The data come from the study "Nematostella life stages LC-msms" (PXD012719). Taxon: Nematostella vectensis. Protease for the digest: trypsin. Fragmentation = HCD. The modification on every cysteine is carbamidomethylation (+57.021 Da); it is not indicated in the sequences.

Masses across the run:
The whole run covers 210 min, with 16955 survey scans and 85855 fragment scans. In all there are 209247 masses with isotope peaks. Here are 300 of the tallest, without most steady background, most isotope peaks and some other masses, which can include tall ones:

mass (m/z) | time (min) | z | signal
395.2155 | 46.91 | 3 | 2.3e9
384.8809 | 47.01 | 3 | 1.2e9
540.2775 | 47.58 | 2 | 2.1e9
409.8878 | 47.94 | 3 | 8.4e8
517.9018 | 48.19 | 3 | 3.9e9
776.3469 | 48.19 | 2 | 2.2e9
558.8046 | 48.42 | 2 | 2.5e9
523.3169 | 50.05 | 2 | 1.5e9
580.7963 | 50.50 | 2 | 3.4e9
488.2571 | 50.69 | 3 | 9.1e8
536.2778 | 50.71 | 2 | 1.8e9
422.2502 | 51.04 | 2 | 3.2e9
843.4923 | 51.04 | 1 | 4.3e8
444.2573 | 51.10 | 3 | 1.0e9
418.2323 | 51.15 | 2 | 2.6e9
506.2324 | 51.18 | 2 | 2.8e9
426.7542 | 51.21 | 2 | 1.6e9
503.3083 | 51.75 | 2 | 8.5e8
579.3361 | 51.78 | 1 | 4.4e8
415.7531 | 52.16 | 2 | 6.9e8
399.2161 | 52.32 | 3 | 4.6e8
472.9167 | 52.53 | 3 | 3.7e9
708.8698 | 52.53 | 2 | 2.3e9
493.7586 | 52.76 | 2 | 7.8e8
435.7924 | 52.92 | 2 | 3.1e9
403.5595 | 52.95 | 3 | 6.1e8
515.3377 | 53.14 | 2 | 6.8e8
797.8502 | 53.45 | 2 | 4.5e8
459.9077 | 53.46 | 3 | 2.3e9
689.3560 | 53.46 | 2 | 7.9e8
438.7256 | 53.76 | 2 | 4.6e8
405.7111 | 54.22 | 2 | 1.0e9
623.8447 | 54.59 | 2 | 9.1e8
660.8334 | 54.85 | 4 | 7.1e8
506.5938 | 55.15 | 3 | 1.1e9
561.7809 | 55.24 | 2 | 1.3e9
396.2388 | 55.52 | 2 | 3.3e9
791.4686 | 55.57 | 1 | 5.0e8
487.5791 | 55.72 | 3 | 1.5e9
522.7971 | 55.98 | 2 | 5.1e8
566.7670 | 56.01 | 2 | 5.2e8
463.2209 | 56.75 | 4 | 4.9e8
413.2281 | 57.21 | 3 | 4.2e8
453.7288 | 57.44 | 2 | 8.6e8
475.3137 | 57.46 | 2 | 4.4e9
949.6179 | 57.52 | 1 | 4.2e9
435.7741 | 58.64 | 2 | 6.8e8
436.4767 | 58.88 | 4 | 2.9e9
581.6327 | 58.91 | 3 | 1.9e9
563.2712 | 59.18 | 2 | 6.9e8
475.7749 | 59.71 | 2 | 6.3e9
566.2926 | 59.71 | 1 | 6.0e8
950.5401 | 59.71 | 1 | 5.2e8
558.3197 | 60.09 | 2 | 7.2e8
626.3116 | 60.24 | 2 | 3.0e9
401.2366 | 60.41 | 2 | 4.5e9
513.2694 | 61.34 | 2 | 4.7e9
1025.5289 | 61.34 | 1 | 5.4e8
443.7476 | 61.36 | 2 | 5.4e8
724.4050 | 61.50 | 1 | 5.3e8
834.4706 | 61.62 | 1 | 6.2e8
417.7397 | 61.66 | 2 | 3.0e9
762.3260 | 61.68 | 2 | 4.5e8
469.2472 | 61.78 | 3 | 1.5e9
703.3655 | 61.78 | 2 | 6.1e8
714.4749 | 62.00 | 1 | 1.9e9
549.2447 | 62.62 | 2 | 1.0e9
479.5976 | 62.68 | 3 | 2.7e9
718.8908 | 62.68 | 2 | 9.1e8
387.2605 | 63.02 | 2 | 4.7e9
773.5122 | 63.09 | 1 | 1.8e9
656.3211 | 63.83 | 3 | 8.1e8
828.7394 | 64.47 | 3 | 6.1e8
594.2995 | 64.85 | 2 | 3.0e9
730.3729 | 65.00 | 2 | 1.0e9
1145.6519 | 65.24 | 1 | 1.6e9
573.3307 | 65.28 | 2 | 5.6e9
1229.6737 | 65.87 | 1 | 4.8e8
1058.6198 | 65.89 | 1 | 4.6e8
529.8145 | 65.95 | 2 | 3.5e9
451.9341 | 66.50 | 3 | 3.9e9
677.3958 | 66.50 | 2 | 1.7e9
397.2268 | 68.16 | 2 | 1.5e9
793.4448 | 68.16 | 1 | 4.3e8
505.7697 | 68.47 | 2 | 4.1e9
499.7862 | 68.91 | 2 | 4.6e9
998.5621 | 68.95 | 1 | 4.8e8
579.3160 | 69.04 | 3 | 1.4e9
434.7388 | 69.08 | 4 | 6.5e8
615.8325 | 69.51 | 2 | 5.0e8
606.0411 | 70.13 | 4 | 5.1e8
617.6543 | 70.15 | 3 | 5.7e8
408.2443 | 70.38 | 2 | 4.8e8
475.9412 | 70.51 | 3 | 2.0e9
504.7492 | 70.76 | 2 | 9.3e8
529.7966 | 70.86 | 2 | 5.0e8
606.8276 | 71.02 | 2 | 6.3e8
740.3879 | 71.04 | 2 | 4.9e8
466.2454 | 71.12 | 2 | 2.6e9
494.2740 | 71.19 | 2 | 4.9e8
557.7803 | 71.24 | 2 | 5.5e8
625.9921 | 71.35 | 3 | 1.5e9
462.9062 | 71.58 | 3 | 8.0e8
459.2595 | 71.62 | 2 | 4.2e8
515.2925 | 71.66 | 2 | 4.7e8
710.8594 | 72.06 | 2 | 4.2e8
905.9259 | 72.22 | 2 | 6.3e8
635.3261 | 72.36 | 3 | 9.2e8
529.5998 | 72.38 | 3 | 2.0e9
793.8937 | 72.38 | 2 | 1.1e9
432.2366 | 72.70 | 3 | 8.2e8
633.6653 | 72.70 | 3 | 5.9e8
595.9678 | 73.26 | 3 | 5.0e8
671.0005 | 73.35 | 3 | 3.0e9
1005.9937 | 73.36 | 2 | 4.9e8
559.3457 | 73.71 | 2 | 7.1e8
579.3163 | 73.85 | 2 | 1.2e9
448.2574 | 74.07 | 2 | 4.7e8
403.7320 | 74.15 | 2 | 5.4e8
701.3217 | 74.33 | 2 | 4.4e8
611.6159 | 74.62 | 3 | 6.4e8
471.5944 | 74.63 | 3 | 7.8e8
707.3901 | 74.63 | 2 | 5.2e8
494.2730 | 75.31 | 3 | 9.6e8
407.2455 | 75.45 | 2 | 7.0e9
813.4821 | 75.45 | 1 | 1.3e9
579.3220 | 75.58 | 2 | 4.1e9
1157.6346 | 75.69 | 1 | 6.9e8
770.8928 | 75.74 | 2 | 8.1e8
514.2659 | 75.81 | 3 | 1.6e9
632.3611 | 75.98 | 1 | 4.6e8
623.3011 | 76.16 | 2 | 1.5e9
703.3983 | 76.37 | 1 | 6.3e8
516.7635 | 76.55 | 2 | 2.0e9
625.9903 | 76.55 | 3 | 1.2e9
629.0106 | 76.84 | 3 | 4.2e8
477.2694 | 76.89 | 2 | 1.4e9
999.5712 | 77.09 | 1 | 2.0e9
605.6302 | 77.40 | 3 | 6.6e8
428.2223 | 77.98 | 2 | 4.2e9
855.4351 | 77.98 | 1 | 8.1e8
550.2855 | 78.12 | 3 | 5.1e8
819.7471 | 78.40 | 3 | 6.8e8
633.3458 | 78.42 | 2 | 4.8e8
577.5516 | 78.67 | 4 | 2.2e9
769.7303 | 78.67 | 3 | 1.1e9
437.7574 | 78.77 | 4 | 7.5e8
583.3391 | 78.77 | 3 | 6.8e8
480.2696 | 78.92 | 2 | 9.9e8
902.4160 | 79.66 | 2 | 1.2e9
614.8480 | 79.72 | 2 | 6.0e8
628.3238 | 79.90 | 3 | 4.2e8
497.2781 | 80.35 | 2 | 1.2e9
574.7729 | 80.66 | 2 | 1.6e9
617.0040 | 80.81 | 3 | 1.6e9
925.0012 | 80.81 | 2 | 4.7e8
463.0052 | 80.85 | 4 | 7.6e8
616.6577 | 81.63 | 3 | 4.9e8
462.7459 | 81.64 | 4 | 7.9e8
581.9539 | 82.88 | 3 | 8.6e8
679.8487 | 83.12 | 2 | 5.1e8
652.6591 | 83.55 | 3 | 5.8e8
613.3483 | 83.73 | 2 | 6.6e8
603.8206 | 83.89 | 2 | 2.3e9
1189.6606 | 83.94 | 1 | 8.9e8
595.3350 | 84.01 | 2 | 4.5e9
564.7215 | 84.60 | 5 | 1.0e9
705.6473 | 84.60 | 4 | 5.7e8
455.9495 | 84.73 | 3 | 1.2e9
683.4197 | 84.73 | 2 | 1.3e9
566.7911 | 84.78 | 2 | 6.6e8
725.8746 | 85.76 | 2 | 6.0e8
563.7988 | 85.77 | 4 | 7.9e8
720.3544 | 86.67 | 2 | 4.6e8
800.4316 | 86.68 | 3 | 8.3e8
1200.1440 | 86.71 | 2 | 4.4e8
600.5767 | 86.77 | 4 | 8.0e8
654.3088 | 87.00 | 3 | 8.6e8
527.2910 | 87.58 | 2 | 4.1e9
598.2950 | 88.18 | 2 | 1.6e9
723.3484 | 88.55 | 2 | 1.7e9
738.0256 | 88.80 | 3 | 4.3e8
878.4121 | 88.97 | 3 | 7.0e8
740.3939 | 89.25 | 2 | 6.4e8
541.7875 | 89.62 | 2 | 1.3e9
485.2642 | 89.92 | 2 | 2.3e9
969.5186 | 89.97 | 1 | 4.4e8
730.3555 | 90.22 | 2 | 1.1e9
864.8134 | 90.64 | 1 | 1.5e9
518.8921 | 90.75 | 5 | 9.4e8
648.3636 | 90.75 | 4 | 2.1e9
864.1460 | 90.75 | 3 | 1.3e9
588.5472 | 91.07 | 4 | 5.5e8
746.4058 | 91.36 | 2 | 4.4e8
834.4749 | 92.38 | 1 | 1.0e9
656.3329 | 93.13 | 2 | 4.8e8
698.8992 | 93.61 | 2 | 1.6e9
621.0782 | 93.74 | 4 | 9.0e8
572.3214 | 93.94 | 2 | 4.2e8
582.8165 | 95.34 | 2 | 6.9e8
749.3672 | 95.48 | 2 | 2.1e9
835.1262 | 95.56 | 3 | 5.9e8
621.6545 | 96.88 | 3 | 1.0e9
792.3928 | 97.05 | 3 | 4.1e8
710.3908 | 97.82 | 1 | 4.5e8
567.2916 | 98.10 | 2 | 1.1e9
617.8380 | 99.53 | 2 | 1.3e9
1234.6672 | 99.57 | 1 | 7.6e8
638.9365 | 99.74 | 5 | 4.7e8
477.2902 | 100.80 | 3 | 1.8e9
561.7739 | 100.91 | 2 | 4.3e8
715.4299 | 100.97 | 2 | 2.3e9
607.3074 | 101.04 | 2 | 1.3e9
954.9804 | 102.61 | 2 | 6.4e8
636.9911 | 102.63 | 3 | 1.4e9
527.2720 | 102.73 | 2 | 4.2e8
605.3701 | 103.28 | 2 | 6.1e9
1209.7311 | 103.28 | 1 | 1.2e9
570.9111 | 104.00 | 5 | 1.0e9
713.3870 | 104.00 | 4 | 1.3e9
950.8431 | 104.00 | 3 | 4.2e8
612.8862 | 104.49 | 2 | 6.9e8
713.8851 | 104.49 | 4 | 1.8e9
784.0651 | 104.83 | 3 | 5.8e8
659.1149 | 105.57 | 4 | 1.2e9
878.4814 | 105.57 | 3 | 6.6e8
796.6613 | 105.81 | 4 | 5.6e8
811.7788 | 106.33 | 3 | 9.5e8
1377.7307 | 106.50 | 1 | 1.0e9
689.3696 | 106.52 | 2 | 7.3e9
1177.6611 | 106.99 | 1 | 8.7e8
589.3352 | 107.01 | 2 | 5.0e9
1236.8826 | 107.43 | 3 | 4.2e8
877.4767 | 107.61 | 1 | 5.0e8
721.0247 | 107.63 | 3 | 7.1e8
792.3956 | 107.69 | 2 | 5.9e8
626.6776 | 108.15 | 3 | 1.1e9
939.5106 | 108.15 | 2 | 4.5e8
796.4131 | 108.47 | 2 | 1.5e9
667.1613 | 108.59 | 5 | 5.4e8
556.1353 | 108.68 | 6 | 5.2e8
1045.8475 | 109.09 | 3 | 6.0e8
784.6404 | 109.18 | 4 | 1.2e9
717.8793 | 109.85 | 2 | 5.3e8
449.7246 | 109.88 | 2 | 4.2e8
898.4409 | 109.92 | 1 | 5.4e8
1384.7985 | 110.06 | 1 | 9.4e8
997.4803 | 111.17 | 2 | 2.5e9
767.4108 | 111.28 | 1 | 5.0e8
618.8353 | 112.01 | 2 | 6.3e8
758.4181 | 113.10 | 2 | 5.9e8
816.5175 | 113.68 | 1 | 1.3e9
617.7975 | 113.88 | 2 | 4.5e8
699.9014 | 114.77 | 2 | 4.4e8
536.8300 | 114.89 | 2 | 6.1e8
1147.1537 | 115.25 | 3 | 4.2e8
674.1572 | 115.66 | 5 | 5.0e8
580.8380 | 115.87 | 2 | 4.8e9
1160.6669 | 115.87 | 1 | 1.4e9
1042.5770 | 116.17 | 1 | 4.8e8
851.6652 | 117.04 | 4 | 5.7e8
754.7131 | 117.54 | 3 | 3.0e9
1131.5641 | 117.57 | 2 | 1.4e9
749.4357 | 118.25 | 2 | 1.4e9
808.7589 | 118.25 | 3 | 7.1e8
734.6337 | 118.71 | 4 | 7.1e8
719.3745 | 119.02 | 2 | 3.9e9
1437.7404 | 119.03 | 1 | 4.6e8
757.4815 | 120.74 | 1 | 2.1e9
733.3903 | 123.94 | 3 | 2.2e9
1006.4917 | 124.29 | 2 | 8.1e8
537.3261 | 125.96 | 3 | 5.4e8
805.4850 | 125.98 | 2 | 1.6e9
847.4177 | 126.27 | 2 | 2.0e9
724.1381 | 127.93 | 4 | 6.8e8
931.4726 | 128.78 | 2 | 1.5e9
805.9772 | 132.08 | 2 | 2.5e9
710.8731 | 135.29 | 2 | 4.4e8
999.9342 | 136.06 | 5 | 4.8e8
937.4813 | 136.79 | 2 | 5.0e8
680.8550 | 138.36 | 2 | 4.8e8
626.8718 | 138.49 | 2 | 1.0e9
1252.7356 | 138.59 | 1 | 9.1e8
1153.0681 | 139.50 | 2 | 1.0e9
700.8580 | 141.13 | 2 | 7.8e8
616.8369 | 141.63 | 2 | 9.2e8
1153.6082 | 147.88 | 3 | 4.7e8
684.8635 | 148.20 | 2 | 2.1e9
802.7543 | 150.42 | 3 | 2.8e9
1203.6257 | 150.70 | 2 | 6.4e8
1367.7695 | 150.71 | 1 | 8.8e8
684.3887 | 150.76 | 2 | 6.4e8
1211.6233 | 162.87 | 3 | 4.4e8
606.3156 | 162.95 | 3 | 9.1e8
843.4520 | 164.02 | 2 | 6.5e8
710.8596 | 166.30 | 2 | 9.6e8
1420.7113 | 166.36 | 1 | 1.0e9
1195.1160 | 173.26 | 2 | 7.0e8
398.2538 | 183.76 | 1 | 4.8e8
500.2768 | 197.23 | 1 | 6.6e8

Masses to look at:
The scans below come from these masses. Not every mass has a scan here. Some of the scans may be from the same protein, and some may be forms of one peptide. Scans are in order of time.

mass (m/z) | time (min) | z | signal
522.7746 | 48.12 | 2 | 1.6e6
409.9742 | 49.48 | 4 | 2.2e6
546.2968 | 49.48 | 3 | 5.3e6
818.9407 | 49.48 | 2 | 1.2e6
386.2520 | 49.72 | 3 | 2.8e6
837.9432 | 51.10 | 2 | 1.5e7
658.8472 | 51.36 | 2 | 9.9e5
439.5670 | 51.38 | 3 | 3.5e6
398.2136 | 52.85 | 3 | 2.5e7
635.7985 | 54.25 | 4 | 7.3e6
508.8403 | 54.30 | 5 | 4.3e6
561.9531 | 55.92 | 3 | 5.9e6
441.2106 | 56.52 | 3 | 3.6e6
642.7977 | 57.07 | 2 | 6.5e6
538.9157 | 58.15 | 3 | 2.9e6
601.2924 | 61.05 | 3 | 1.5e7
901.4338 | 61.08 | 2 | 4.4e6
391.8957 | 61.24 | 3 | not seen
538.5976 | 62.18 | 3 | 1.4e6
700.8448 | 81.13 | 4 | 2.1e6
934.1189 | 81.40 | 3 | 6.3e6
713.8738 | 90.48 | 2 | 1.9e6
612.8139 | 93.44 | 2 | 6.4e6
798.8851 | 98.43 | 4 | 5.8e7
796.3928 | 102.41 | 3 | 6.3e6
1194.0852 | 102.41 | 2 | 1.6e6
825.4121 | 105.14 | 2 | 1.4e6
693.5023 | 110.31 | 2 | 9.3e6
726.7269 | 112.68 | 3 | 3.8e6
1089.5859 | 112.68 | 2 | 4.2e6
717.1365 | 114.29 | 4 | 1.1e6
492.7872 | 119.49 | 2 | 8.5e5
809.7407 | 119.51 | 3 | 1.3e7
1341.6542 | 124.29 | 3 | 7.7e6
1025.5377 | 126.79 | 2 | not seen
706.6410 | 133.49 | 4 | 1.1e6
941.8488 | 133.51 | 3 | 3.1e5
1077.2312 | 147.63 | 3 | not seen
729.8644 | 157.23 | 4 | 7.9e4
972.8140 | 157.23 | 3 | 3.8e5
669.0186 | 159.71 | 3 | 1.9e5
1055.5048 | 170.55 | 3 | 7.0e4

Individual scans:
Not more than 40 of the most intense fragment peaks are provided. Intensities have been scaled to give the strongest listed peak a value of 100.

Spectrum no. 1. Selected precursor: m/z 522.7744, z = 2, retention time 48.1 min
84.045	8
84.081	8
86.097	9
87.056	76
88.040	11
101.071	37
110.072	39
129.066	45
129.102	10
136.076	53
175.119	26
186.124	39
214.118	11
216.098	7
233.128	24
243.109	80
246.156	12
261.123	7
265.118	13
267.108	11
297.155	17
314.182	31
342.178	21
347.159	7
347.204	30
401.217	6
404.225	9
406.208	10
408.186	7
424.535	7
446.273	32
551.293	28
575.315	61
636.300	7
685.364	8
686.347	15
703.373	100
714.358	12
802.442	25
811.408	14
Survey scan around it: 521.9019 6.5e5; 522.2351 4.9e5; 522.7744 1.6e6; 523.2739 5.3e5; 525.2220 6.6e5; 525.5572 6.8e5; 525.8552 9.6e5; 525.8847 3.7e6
What each peak is: Imm-E-H2O = 84.05, Imm-N = 87.06, a2 = 101.07, b2 = 129.07, y1 = 175.12, NV-CO internal = 186.12, NV internal = 214.12, b3 = 243.11, y2 = 246.16, a4 = 314.18, b4 = 342.18, y3 = 347.20, y4 = 446.27, y5 = 575.32, y6-H2O = 685.36, y6-NH3 = 686.35, y6 = 703.37, y7 = 802.44
Rank 1: GANVQEVTAR
Estimated probability: 99%

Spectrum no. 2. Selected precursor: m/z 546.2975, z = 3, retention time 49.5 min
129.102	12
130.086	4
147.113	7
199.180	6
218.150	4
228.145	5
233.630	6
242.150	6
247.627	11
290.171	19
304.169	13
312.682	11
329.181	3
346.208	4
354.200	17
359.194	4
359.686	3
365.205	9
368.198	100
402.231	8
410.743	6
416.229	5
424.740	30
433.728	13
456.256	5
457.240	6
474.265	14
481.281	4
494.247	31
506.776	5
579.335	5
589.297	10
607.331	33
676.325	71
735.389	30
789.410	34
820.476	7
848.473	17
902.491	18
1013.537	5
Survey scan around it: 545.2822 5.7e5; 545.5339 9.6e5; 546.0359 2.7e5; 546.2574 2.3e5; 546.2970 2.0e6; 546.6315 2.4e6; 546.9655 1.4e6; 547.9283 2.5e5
What each peak is: y1-H2O = 129.10, y1-NH3 = 130.09, y1 = 147.11, y2 = 218.15, b2 = 228.15, IQ internal = 242.15, b4^2 = 247.63, b5^2 = 304.17, y3-NH3 = 329.18, y3 = 346.21, b6-H2O^2 = 359.19, b6-NH3^2 = 359.69, b3 = 365.21, b6^2 = 368.20, b7-NH3^2 = 416.23, b7^2 = 424.74, y4-H2O = 456.26, y4-NH3 = 457.24, y4 = 474.27, b8^2 = 481.28, b4 = 494.25, y9-H2O^2 = 506.78, a5 = 579.34, y5 = 589.30, b5 = 607.33, y6 = 676.33, b6 = 735.39, y7 = 789.41, a7 = 820.48, b7 = 848.47, y8 = 902.49
Rank 1: ARHEIQLISDQQAK
Estimated probability: 99%

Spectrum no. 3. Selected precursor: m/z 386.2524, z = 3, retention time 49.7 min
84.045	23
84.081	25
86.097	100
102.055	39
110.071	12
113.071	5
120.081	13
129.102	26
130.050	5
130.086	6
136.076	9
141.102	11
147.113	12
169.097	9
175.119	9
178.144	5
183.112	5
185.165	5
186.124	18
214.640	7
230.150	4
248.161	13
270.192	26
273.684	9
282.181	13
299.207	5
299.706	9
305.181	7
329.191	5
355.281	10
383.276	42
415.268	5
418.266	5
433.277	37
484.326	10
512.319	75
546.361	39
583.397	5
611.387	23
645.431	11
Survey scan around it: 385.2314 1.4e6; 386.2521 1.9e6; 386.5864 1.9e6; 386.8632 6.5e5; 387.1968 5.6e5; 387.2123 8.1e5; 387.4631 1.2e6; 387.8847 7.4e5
What each peak is: none made
Rank 1: no reliable match

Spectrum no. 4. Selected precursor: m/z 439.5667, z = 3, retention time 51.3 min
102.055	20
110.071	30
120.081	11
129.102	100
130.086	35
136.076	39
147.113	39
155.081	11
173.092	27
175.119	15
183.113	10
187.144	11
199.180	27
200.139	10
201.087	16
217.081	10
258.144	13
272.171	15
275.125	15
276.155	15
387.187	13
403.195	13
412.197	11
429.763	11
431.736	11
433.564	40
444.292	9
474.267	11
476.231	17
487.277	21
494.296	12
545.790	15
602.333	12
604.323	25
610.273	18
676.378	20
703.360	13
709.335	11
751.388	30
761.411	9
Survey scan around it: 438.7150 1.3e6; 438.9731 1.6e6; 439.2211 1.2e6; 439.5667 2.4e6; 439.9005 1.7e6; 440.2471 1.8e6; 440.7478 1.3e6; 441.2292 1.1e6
What each peak is: a1 = 102.06, Imm-H = 110.07, y1-H2O = 129.10, y1-NH3 = 130.09, Imm-Y = 136.08, y1 = 147.11, a2 = 217.08, b7-H2O^2 = 403.20, b7^2 = 412.20, y7^2 = 429.76, prec-H2O^3 = 433.56, y8^2 = 487.28, y4 = 494.30
Rank 1: EDVDKVHAYLK
Estimated probability: 90%

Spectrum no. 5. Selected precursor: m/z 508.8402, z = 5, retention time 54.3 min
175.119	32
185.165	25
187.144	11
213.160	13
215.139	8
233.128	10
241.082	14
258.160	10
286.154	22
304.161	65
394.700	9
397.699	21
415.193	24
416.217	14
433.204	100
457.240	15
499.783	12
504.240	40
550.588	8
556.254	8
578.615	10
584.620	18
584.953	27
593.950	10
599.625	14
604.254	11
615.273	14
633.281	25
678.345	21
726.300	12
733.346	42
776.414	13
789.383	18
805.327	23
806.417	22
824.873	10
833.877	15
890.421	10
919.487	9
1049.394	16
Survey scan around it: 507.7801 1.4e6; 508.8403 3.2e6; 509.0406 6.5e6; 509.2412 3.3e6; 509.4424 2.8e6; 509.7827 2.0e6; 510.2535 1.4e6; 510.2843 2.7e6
What each peak is: y1 = 175.12, TI-CO internal = 187.14, TI internal = 215.14, y2-H2O = 286.15, y2 = 304.16, y3-H2O = 415.19, y3 = 433.20, y4 = 504.24, b13^3 = 556.25, b14^3 = 593.95, y5-H2O = 615.27, y5 = 633.28, b6 = 805.33, b13-H2O^2 = 824.87, b13^2 = 833.88, b14^2 = 890.42, b8 = 1049.39
Rank 1: WREMSDEDKKPYTIQEAEER
Estimated probability: 99%

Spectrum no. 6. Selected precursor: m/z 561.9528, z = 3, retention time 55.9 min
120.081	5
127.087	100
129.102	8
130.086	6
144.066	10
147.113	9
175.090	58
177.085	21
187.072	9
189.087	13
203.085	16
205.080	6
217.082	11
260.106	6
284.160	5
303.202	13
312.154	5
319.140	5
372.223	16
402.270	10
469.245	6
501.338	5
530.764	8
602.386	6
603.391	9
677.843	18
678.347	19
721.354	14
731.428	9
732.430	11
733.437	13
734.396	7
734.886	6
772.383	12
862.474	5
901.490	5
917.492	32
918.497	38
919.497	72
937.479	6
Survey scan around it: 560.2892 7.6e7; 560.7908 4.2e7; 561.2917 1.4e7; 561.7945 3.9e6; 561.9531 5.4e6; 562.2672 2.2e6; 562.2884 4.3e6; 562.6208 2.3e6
What each peak is: Imm-F = 120.08, y1-H2O = 129.10, y1-NH3 = 130.09, y1 = 147.11, a2 = 189.09, b2 = 217.08, b3-H2O = 312.15, y4 = 372.22, y9^2 = 469.25, y13^2 = 677.84, y13^2 13C = 678.35, y14^2 = 734.40, y9 = 937.48
Rank 1: DTIGNFVDNAHKPGAK
Estimated probability: 90%

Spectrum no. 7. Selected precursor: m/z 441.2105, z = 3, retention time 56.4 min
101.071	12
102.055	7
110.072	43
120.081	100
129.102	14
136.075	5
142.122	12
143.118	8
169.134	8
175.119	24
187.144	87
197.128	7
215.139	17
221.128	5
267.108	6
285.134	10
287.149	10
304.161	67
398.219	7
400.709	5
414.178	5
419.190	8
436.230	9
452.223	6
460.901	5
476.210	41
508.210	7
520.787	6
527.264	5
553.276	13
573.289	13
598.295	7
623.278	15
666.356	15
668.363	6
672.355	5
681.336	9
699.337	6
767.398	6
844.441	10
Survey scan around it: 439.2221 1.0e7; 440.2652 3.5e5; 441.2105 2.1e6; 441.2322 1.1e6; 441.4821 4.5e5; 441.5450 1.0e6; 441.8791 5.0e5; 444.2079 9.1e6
What each peak is: Imm-E = 102.06, Imm-H = 110.07, Imm-F = 120.08, y1 = 175.12, HE internal = 267.11, FH internal = 285.13, y2 = 304.16, b3 = 398.22, FHE internal = 414.18, y3 = 419.19, b8^2 = 452.22, y4 = 476.21, b4 = 527.26, b5 = 598.30, y5 = 623.28, b6-H2O = 681.34, b6 = 699.34
Rank 1: LFHEATFGDER
Estimated probability: 99%

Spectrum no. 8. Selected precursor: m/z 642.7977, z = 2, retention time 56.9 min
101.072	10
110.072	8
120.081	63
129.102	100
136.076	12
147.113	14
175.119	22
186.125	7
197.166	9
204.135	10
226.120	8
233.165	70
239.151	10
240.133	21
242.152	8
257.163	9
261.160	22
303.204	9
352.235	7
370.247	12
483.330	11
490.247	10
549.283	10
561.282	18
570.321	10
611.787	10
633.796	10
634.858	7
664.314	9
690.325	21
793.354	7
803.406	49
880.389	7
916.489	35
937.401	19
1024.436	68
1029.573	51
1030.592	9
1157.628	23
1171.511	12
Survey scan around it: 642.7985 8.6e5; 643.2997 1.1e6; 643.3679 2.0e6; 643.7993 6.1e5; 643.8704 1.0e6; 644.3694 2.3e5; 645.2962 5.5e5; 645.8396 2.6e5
What each peak is: Imm-F = 120.08, y1 = 175.12, a2 = 233.17, b2 = 261.16, y4 = 549.28, prec-H2O^2 = 633.80, y5 = 664.31, y6 = 793.35, y7 = 880.39, y8 = 937.40, y9 = 1024.44, y10 = 1171.51
Rank 1: IFSGSEDCTIR
Estimated probability: 99%

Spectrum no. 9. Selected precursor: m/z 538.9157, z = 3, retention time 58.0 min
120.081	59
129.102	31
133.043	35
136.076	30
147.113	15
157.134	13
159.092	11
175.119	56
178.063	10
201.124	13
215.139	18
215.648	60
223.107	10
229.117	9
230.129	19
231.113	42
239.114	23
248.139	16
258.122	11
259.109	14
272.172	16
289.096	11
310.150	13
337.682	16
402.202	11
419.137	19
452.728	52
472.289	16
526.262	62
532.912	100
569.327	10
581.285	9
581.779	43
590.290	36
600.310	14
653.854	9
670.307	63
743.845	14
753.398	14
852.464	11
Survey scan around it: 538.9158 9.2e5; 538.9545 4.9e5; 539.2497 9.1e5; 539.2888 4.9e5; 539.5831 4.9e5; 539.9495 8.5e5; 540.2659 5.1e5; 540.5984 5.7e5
What each peak is: Imm-F = 120.08, Imm-C(cam) = 133.04, y1 = 175.12, y3^2 = 215.65, a2 = 248.14, b2-H2O = 258.12, b2-NH3 = 259.11, CQ internal = 289.10, y5^2 = 337.68, y6^2 = 402.20, b3-NH3 = 419.14, y7^2 = 452.73, y8^2 = 526.26, prec-H2O^3 = 532.91, y9-H2O^2 = 581.29, y9-NH3^2 = 581.78, y9^2 = 590.29, y10^2 = 670.31, y11^2 = 743.85
Rank 1: QFCQFTEEDVRR
Estimated probability: 99%

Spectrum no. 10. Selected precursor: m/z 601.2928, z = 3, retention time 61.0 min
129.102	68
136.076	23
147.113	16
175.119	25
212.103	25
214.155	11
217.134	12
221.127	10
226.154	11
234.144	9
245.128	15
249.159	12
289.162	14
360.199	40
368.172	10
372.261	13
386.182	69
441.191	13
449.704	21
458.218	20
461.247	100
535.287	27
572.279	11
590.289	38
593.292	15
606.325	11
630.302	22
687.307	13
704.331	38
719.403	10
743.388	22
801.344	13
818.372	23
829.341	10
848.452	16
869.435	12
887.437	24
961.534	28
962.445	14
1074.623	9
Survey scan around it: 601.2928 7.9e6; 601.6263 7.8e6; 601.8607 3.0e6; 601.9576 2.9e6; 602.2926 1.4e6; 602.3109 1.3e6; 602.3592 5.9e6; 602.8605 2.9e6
What each peak is: y1 = 175.12, PN internal = 212.10, PF-CO internal = 217.13, a2 = 221.13, PF internal = 245.13, y2 = 289.16, y3 = 360.20, b3-H2O = 368.17, b3 = 386.18, y8-NH3^2 = 449.70, y8^2 = 458.22, y4 = 461.25, y5-H2O = 572.28, y5 = 590.29, b5 = 630.30, y6-NH3 = 687.31, y6 = 704.33, b6 = 743.39, y7-NH3 = 801.34, y7 = 818.37, b8-H2O = 869.44, b8 = 887.44
Rank 1: TFHPFISGPNNETANR
Estimated probability: 99%

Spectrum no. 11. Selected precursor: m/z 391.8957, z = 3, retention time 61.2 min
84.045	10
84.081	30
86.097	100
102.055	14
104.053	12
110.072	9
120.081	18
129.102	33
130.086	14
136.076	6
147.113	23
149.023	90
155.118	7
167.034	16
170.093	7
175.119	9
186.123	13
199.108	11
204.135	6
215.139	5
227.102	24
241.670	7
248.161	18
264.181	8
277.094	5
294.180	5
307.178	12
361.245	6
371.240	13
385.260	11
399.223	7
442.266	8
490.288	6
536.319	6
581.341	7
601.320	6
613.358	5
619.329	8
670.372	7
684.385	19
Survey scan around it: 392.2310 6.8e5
What each peak is: Imm-E-H2O = 84.05, Imm-K-NH3 = 84.08, Imm-L/I = 86.10, Imm-E = 102.06, y1-H2O = 129.10, y1-NH3 = 130.09, y1 = 147.11, y2 = 248.16, y3 = 361.25, b4 = 442.27, y4 = 490.29, y5-H2O = 601.32, y5 = 619.33
Rank 1: AKELLEEITK
Estimated probability: 99%

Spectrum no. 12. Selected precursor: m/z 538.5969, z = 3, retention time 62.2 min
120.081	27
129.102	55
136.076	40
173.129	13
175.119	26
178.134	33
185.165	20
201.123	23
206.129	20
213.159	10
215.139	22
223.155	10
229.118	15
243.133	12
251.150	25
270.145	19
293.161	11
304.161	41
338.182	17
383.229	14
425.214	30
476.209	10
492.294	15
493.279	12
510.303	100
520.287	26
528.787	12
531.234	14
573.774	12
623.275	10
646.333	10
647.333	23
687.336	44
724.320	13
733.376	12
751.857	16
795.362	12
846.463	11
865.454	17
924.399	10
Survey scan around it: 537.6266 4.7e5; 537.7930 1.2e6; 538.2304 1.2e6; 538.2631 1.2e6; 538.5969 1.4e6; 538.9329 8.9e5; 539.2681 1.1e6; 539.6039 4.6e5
What each peak is: Imm-F = 120.08, Imm-Y = 136.08, y1 = 175.12, y2 = 304.16, y4 = 476.21, y9^2 = 531.23, y5 = 623.28, y6 = 724.32, y7 = 795.36, y8 = 924.40
Rank 1: YKLFHEATFGDER at M+1
Estimated probability: 99%

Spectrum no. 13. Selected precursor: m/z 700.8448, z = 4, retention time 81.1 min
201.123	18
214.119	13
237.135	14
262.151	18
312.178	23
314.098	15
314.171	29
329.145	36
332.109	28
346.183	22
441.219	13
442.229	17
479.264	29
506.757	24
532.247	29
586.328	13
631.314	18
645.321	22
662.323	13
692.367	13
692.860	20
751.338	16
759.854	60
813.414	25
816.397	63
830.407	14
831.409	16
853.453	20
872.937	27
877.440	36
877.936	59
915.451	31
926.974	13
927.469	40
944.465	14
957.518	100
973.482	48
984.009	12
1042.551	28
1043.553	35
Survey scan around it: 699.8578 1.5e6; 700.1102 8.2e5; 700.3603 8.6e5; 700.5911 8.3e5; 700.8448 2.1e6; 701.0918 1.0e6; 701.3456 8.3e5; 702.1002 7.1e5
What each peak is: b2 = 237.14, y9^2 = 506.76, y18^3 = 662.32, y8 = 915.45, y18-H2O^2 = 984.01
Rank 1: VHVEFSDEKDSITLEGPPEQVESAR at M+2
Estimated probability: 55%

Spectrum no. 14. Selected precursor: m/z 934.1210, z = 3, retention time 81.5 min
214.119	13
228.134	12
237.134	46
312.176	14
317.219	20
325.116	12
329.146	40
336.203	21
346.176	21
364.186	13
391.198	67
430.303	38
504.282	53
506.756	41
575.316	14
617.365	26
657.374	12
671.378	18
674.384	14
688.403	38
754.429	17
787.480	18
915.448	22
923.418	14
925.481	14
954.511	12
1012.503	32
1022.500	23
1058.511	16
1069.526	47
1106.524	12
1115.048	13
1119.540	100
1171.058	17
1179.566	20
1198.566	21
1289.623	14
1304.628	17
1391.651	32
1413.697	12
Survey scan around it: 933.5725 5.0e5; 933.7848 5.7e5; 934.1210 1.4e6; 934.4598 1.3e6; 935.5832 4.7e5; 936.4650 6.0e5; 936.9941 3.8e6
What each peak is: b2 = 237.13, b3 = 336.20, y9^2 = 506.76, y8 = 915.45, y9 = 1012.50, y10 = 1069.53, b20^2 = 1119.54, y11 = 1198.57
Rank 1: VHVEFSDEKDSITLEGPPEQVESAR at M+2
Estimated probability: 90%

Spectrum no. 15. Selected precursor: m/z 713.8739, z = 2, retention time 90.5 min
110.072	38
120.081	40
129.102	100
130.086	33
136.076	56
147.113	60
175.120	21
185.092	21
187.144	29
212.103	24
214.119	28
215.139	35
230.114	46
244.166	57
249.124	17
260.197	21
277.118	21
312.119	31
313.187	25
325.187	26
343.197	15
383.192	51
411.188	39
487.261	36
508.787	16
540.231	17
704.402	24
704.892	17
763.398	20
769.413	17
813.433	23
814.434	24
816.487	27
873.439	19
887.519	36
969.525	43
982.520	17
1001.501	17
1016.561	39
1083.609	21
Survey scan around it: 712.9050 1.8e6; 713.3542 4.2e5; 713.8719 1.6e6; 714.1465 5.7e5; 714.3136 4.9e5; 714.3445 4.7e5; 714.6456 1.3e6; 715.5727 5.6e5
What each peak is: y1-H2O = 129.10, y1-NH3 = 130.09, y1 = 147.11, y2 = 260.20, b3 = 312.12, a4 = 383.19, b4 = 411.19, y9^2 = 508.79, b5 = 540.23, y7 = 816.49, y8 = 887.52, y9 = 1016.56
Rank 1: [Gln->pyro-Glu]-QEAVEAAKDELLK
Estimated probability: 99%

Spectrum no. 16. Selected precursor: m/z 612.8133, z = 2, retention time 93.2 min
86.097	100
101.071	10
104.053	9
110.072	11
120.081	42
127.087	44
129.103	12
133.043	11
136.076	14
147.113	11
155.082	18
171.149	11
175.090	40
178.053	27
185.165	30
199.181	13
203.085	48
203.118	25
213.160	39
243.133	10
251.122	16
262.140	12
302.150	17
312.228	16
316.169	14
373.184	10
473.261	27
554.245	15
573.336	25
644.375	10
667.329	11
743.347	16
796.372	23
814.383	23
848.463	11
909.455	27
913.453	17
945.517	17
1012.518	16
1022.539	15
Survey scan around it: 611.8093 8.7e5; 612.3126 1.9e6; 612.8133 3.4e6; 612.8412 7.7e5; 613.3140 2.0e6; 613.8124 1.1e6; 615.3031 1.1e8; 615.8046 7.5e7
What each peak is: Imm-L/I = 86.10, Imm-M = 104.05, y1-H2O = 129.10, Imm-Y = 136.08, y1 = 147.11, a2 = 175.09, b2 = 203.09, y2 = 262.14, b3 = 316.17, y4 = 554.25, y5 = 667.33, y6 = 796.37, y7 = 909.46, y8 = 1022.54
Rank 1: AMILEIYEDK
Estimated probability: 99%

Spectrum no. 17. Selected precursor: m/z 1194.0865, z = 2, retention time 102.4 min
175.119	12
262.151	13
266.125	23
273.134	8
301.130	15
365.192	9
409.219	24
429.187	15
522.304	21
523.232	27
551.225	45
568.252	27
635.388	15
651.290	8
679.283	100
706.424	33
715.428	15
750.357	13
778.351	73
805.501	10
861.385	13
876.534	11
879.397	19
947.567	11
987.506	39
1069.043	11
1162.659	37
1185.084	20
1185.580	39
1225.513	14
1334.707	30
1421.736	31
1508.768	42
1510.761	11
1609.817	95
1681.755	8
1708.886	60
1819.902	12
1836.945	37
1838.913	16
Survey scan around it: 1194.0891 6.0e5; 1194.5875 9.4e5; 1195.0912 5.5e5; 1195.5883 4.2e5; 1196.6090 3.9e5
What each peak is: y1 = 175.12, y2 = 262.15, HQ internal = 266.13, YH-CO internal = 273.13, YH internal = 301.13, HQV internal = 365.19, y3 = 409.22, YHQ internal = 429.19, y4 = 522.30, a4 = 523.23, b4 = 551.23, y5 = 635.39, a5 = 651.29, b5 = 679.28, y6 = 706.42, a6 = 750.36, b6 = 778.35, y7 = 805.50, b7-H2O = 861.39, y8 = 876.53, b7 = 879.40, y9 = 947.57, y19^2 = 987.51, y20^2 = 1069.04, y11 = 1162.66, prec-H2O^2 = 1185.08, prec-NH3^2 = 1185.58, b11 = 1225.51, y13 = 1334.71, y14 = 1421.74, y15 = 1508.77, y16 = 1609.82, b16 = 1681.76, y17 = 1708.89, y18 = 1836.95
Rank 1: SYYHQVTSSGDTNAAVALLFSR
Estimated probability: 99%

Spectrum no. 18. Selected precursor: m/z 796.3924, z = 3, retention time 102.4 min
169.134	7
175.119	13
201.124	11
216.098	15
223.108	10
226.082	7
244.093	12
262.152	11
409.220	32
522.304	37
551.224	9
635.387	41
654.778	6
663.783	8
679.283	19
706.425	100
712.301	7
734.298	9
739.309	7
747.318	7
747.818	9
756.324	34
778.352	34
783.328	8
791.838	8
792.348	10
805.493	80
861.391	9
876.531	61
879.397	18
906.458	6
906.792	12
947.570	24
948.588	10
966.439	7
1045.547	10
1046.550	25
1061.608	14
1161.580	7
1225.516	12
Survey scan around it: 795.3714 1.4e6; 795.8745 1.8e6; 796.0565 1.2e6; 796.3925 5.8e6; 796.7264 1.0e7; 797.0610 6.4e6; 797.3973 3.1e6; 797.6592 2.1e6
Same neutral mass as scan 17, in a different charge state and at about the same time. Recurring here: that scan's y2, y3, y4, y5, y6, y7, y8 and y9.
What each peak is: y1 = 175.12, VT internal = 201.12, TN internal = 216.10, a2 = 223.11, y2 = 262.15, y3 = 409.22, y4 = 522.30, b4 = 551.22, y5 = 635.39, b12-H2O^2 = 654.78, b12^2 = 663.78, b5 = 679.28, y6 = 706.43, b14-H2O^2 = 747.32, b14-NH3^2 = 747.82, b14^2 = 756.32, b6 = 778.35, b15-NH3^2 = 783.33, b15^2 = 791.84, y7 = 805.49, b7-H2O = 861.39, y8 = 876.53, b7 = 879.40, y9 = 947.57, b8 = 966.44, y10 = 1061.61, b11 = 1225.52
Rank 1: SYYHQVTSSGDTNAAVALLFSR
Estimated probability: 99%

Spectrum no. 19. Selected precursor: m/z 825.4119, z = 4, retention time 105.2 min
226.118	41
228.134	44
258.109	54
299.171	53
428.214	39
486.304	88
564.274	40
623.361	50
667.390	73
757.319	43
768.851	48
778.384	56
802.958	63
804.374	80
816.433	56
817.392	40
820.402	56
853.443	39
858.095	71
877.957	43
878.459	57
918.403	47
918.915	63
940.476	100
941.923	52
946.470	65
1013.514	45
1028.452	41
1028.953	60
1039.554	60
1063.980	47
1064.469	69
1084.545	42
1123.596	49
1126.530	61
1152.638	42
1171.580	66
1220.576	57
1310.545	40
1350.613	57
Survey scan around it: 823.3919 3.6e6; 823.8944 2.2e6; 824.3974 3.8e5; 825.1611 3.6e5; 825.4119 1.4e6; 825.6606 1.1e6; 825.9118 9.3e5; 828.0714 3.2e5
What each peak is: b3 = 299.17, b4 = 428.21, y4 = 486.30, y5 = 623.36, y7 = 853.44, y16^2 = 877.96, y16^2 13C = 878.46, y8 = 940.48, b18-NH3^2 = 941.92, y9 = 1039.55, y10 = 1152.64, y22-H2O^2 = 1220.58
Rank 1: AVQEAEVINSMSFHPSGDFVLVSTEHPTIR at M+1
Estimated probability: 85%

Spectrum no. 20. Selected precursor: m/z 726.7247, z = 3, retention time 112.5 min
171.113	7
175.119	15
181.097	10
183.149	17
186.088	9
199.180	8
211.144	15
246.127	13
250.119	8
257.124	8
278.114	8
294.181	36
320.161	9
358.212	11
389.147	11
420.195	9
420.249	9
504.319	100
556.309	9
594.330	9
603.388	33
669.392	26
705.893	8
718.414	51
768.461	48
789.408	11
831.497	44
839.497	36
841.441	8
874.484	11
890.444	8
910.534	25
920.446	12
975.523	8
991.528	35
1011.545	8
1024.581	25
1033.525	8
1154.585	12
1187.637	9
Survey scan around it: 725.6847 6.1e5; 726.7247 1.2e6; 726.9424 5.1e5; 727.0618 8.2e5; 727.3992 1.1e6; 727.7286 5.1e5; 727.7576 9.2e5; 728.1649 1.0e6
What each peak is: VA internal = 171.11, PI-CO internal = 183.15, NA internal = 186.09, PI internal = 211.14, NY-CO internal = 250.12, AAN internal = 257.12, NY internal = 278.11, y2 = 294.18, PIF internal = 358.21, CID internal = 389.15, b8^2 = 420.25, y4 = 504.32, b5 = 556.31, b11^2 = 594.33, y5 = 603.39, b6 = 669.39, y6 = 718.41, b7 = 768.46, y7 = 831.50, b8 = 839.50, b9 = 910.53, y8 = 991.53, b10 = 1024.58, y9 = 1154.59, b11 = 1187.64
Rank 1: KLNAELVAANYCIDVPIFK
Estimated probability: 99%

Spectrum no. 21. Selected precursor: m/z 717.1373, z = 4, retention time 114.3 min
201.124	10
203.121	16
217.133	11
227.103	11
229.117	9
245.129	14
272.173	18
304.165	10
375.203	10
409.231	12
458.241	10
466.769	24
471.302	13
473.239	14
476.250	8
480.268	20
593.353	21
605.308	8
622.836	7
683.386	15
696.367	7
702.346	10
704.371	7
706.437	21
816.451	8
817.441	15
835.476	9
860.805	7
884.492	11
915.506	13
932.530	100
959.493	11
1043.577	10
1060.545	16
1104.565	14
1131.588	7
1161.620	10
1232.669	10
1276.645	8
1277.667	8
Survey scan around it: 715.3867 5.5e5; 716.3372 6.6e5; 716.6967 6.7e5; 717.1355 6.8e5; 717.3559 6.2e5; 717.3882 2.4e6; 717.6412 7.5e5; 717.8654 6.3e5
What each peak is: ID-CO internal = 201.12, PF-CO internal = 217.13, PE internal = 227.10, ID internal = 229.12, PF internal = 245.13, y2 = 272.17, b4 = 375.20, y3 = 409.23, b5-H2O = 458.24, y8^2 = 466.77, PFID internal = 473.24, b5 = 476.25, y4 = 480.27, y5 = 593.35, b6-H2O = 605.31, PFIDTQ internal = 702.35, b7-H2O = 704.37, y6 = 706.44, y14^2 = 817.44, y7 = 835.48, y8-NH3 = 915.51, y8 = 932.53, b11 = 1161.62, b12 = 1232.67
Rank 1: LGFGTFVDKPVAPFIDTQPELLAHPR
Estimated probability: 90%

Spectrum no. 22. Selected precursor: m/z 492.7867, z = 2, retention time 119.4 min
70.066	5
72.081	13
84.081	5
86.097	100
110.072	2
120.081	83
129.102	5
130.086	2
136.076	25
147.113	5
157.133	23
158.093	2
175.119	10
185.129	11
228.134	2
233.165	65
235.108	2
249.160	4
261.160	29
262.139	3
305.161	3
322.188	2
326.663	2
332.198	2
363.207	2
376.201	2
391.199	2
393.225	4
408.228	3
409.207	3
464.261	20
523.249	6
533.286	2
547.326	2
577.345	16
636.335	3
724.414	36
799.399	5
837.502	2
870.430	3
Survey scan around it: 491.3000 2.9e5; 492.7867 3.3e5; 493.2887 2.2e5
What each peak is: Imm-L/I = 86.10, Imm-F = 120.08, LA-CO internal = 157.13, y1-NH3 = 158.09, y1 = 175.12, LA internal = 185.13, a2 = 233.17, b2 = 261.16, y2-NH3 = 305.16, y2 = 322.19, FLA internal = 332.20, y3-NH3 = 376.20, y3 = 393.23, b3 = 408.23, y4 = 464.26, y5 = 577.35, y6 = 724.41, y7 = 837.50
Rank 1: FLFLAAFR
Estimated probability: 99%

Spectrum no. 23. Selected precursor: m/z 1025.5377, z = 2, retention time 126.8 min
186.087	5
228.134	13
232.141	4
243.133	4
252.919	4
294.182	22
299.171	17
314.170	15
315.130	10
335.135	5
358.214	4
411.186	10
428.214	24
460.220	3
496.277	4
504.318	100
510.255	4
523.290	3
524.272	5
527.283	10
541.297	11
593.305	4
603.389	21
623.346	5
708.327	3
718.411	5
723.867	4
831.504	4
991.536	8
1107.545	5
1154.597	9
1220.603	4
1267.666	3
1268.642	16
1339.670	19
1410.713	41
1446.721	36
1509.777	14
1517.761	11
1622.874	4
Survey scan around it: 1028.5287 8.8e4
Against scan 20, this peptide measures about 128.09 Da lighter. Shared peaks include that scan's y2, y4, y5, y6, y7, y8 and y9. Shifted by that mass: that scan's b5 to 428.21 (b4 here), b6 to 541.30 (b5 here).
What each peak is: NA internal = 186.09, b2 = 228.13, EL internal = 243.13, y2 = 294.18, b3 = 299.17, AEL internal = 314.17, NAE internal = 315.13, PIF internal = 358.21, b4-NH3 = 411.19, b4 = 428.21, y4 = 504.32, b5-H2O = 523.29, b5-NH3 = 524.27, b5 = 541.30, y5 = 603.39, b6-NH3 = 623.35, y6 = 718.41, y7 = 831.50, y8 = 991.54, y9 = 1154.60, y10 = 1268.64, y11 = 1339.67, y12 = 1410.71, y13 = 1509.78, y14 = 1622.87
Rank 1: LNAELVAANYCIDVPIFK
Estimated probability: 99%

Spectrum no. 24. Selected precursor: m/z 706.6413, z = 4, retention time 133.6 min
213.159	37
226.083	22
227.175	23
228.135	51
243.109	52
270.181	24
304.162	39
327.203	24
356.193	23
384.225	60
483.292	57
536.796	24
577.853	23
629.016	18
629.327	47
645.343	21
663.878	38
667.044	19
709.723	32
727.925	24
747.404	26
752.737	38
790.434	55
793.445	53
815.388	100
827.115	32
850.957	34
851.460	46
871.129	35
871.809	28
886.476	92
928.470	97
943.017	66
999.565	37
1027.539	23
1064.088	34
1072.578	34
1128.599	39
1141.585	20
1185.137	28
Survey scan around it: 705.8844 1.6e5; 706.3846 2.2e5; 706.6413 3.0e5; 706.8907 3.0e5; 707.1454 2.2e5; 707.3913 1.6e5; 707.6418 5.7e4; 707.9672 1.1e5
What each peak is: b2 = 213.16, LL internal = 227.18, LN internal = 228.14, NQ internal = 243.11, b3 = 327.20, LNQ internal = 356.19, y10^2 = 577.85, y17^3 = 629.02, y12^2 = 663.88, y19^3 = 709.72, y13^2 = 727.93, y20^3 = 752.74, y21^3 = 790.43, y14^2 = 793.45, y15^2 = 850.96, y15^2 13C = 851.46, y23^3 = 871.13, y16^2 = 886.48, y17^2 = 943.02, y18^2 = 999.57, y19^2 = 1064.09, y20^2 = 1128.60, y21^2 = 1185.14
Rank 1: VLNQLEELLADMKGDVNRLPSTLVR
Estimated probability: 99%

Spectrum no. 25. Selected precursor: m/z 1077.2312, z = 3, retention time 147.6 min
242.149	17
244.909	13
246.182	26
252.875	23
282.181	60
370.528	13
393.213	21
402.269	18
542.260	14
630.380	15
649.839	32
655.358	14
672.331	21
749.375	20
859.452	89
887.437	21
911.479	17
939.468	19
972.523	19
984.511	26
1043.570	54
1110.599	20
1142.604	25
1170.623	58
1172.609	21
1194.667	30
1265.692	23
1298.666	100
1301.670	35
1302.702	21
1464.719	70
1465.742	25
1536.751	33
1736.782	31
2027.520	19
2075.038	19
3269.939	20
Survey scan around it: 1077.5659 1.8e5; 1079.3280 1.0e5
What each peak is: QI internal = 242.15, y2 = 246.18, PLA internal = 282.18, y4 = 402.27, y6 = 630.38, b12^2 = 649.84, b6 = 672.33, y8 = 859.45, y9 = 972.52, b9 = 984.51, y10 = 1043.57, b11 = 1170.62, y11 = 1172.61, b12 = 1298.67, y12 = 1301.67, y13 = 1464.72
Rank 1: LSAREDQIASVQPLALAYEEALNDVEGVVK at M+2
Estimated probability: 90%

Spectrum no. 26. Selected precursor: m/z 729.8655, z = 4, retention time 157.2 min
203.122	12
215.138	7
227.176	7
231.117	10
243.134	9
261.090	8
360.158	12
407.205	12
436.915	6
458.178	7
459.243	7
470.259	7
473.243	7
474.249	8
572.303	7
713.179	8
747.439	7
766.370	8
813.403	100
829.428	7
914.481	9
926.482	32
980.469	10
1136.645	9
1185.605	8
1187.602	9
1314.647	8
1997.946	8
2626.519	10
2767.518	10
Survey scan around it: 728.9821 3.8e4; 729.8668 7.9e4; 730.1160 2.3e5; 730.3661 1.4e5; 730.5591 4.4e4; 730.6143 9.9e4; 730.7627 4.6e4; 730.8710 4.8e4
What each peak is: a2 = 203.12, TI internal = 215.14, b2 = 231.12, EI internal = 243.13, ME internal = 261.09, b3 = 360.16, y6^2 = 407.21, y3 = 459.24, EIVQ internal = 470.26, b4 = 473.24, b5 = 572.30, y6 = 813.40, b7 = 829.43, y7 = 926.48, y9 = 1185.61, y10 = 1314.65
Rank 1: VMEIVQELESMVTIECVIPQEFHR
Estimated probability: 90%

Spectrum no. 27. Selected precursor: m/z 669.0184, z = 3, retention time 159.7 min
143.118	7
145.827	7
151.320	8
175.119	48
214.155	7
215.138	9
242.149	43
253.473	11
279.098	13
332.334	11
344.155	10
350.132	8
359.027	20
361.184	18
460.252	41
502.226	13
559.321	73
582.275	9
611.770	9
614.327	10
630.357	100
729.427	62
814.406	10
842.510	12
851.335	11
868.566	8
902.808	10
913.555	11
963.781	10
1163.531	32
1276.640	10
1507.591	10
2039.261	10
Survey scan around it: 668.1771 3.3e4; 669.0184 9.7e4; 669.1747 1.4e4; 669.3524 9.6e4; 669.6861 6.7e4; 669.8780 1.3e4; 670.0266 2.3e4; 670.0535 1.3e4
What each peak is: y1 = 175.12, a2 = 214.16, b2 = 242.15, YD internal = 279.10, y3-NH3 = 344.16, AYD internal = 350.13, y3 = 361.18, y4 = 460.25, y5 = 559.32, b5 = 614.33, y6 = 630.36, y7 = 729.43, b7 = 814.41, y8 = 842.51, y9 = 913.56, b10 = 1163.53
Rank 1: LQPFQEAYDALVAVVADR
Estimated probability: 99%

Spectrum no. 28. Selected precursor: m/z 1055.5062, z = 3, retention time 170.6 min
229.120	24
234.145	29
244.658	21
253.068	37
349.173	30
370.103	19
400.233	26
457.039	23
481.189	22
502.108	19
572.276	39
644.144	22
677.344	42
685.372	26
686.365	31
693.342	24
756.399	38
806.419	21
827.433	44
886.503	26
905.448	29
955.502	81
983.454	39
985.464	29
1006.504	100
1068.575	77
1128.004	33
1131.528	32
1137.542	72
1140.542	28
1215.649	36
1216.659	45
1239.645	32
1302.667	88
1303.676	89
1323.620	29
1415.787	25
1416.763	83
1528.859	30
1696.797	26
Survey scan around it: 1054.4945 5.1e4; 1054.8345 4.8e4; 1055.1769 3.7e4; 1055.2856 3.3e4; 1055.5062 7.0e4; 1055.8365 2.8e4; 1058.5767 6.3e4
What each peak is: b2 = 229.12, y2 = 234.15, y3 = 349.17, y6 = 677.34, y8 = 905.45, y9 = 1006.50, y10 = 1137.54, y11 = 1323.62
Rank 1: DLGKPEQEELVNDIEEWMTDISQLDSK at M+3
Estimated probability: 65%
Other possibilities: DLGKPEQ[Deamidated]EELVNDIEEWMTDISQLDSK at M+2, 20%
A deamidated peptide is hard to tell from a heavier isotope of the unmodified one.

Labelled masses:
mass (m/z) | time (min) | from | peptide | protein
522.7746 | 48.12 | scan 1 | GANVQEVTAR | K Homology domain-containing protein (A7SFJ6)
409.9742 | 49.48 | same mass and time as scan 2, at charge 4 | ARHEIQLISDQQAK | K Homology domain-containing protein (A7SFJ6)
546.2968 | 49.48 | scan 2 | ARHEIQLISDQQAK | K Homology domain-containing protein (A7SFJ6)
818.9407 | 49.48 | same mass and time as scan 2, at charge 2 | ARHEIQLISDQQAK | K Homology domain-containing protein (A7SFJ6)
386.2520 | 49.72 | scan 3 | not assigned | -
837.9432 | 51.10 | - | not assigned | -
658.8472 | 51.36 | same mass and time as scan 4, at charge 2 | EDVDKVHAYLK | K Homology domain-containing protein (A7SFJ6)
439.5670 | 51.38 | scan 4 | EDVDKVHAYLK | K Homology domain-containing protein (A7SFJ6)
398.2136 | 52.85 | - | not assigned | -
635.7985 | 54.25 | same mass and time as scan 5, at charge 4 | WREMSDEDKKPYTIQEAEER | HMG box domain-containing protein (A7S3C7)
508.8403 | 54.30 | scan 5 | WREMSDEDKKPYTIQEAEER | HMG box domain-containing protein (A7S3C7)
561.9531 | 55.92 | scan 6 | DTIGNFVDNAHKPGAK | JmjC domain-containing protein (A7SPF6)
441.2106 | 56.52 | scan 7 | LFHEATFGDER | K Homology domain-containing protein (A7SFJ6)
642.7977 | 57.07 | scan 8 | IFSGSEDCTIR | WD40 repeat-like protein (A7RUR9)
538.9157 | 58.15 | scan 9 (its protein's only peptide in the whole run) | QFCQFTEEDVRR | 2'-phosphotransferase (A7RIZ2) (rests on one peptide)
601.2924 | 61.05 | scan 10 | TFHPFISGPNNETANR | K Homology domain-containing protein (A7SFJ6)
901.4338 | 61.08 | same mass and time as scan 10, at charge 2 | TFHPFISGPNNETANR | K Homology domain-containing protein (A7SFJ6)
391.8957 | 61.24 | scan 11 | AKELLEEITK | RNA-polymerase II-associated protein 3-like C-terminal domain-containing protein (A7SYL2)
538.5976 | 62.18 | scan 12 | YKLFHEATFGDER at M+1 | K Homology domain-containing protein (A7SFJ6)
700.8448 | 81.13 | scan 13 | VHVEFSDEKDSITLEGPPEQVESAR at M+2 (uncertain) | K Homology domain-containing protein (A7SFJ6), if the peptide is right
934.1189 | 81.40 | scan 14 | VHVEFSDEKDSITLEGPPEQVESAR at M+2 | K Homology domain-containing protein (A7SFJ6)
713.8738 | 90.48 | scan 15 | [Gln->pyro-Glu]-QEAVEAAKDELLK | K Homology domain-containing protein (A7SFJ6)
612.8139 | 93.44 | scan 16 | AMILEIYEDK | K Homology domain-containing protein (A7SFJ6)
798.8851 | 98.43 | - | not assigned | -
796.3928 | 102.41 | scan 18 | SYYHQVTSSGDTNAAVALLFSR | JmjC domain-containing protein (A7SPF6)
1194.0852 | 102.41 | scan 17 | SYYHQVTSSGDTNAAVALLFSR | JmjC domain-containing protein (A7SPF6)
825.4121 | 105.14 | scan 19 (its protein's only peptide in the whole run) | AVQEAEVINSMSFHPSGDFVLVSTEHPTIR at M+1 | Cleavage stimulation factor 50 kDa subunit (A7SVS3) (rests on one peptide)
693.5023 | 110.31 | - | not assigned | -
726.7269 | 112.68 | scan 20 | KLNAELVAANYCIDVPIFK | K Homology domain-containing protein (A7SFJ6)
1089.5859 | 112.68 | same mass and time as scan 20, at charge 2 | KLNAELVAANYCIDVPIFK | K Homology domain-containing protein (A7SFJ6)
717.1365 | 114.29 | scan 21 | LGFGTFVDKPVAPFIDTQPELLAHPR | Integrin beta (A7SM23)
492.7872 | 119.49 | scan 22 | FLFLAAFR | HMG box domain-containing protein (A7S3C7)
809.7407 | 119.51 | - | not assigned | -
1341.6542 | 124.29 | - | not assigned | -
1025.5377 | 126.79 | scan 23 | LNAELVAANYCIDVPIFK | K Homology domain-containing protein (A7SFJ6)
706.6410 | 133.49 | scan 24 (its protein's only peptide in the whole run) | VLNQLEELLADMKGDVNRLPSTLVR | CHD C-terminal 2 domain-containing protein (A7S9J5) (rests on one peptide)
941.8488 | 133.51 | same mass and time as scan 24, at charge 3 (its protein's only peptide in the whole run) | VLNQLEELLADMKGDVNRLPSTLVR | CHD C-terminal 2 domain-containing protein (A7S9J5) (rests on one peptide)
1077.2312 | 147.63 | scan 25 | LSAREDQIASVQPLALAYEEALNDVEGVVK at M+2 | Uncharacterized protein (A7T2A4)
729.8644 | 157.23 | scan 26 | VMEIVQELESMVTIECVIPQEFHR | K Homology domain-containing protein (A7SFJ6)
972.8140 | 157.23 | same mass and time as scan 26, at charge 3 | VMEIVQELESMVTIECVIPQEFHR | K Homology domain-containing protein (A7SFJ6)
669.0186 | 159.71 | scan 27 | LQPFQEAYDALVAVVADR | Uncharacterized protein (A7T2A4)
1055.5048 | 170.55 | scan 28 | DLGKPEQEELVNDIEEWMTDISQLDSK at M+3 (uncertain) | RNA-polymerase II-associated protein 3-like C-terminal domain-containing protein (A7SYL2)

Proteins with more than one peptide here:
- Scans 1, 2, 4, 7, 10, 12, 14, 15, 16, 20, 23 and 26: 12 peptides of K Homology domain-containing protein (NEMVEDRAFT_v1g211503, A7SFJ6). These scans cover residues 68-80, 187-200, 211-226, 261-270, 376-400, 460-489, 679-691, 762-785 and 792-801 of its 1175 residues. Scan 13 may belong here too.
- Scans 5 and 22: 2 peptides of HMG box domain-containing protein (NEMVEDRAFT_v1g185184, A7S3C7). These scans cover residues 153-160 and 182-201 of its 264 residues.
- Scans 6, 17 and 18: 2 peptides of JmjC domain-containing protein (NEMVEDRAFT_v1g172835, A7SPF6). These scans cover residues 116-131 and 256-277 of its 324 residues.
- Scans 11 and 28: 2 peptides of RNA-polymerase II-associated protein 3-like C-terminal domain-containing protein (NEMVEDRAFT_v1g248100, A7SYL2). These scans cover residues 80-106 and 318-327 of its 1090 residues.
- Scans 25 and 27: 2 peptides of Uncharacterized protein (NEMVEDRAFT_v1g221287, A7T2A4). These scans cover residues 175-204 and 1024-1041 of its 1233 residues.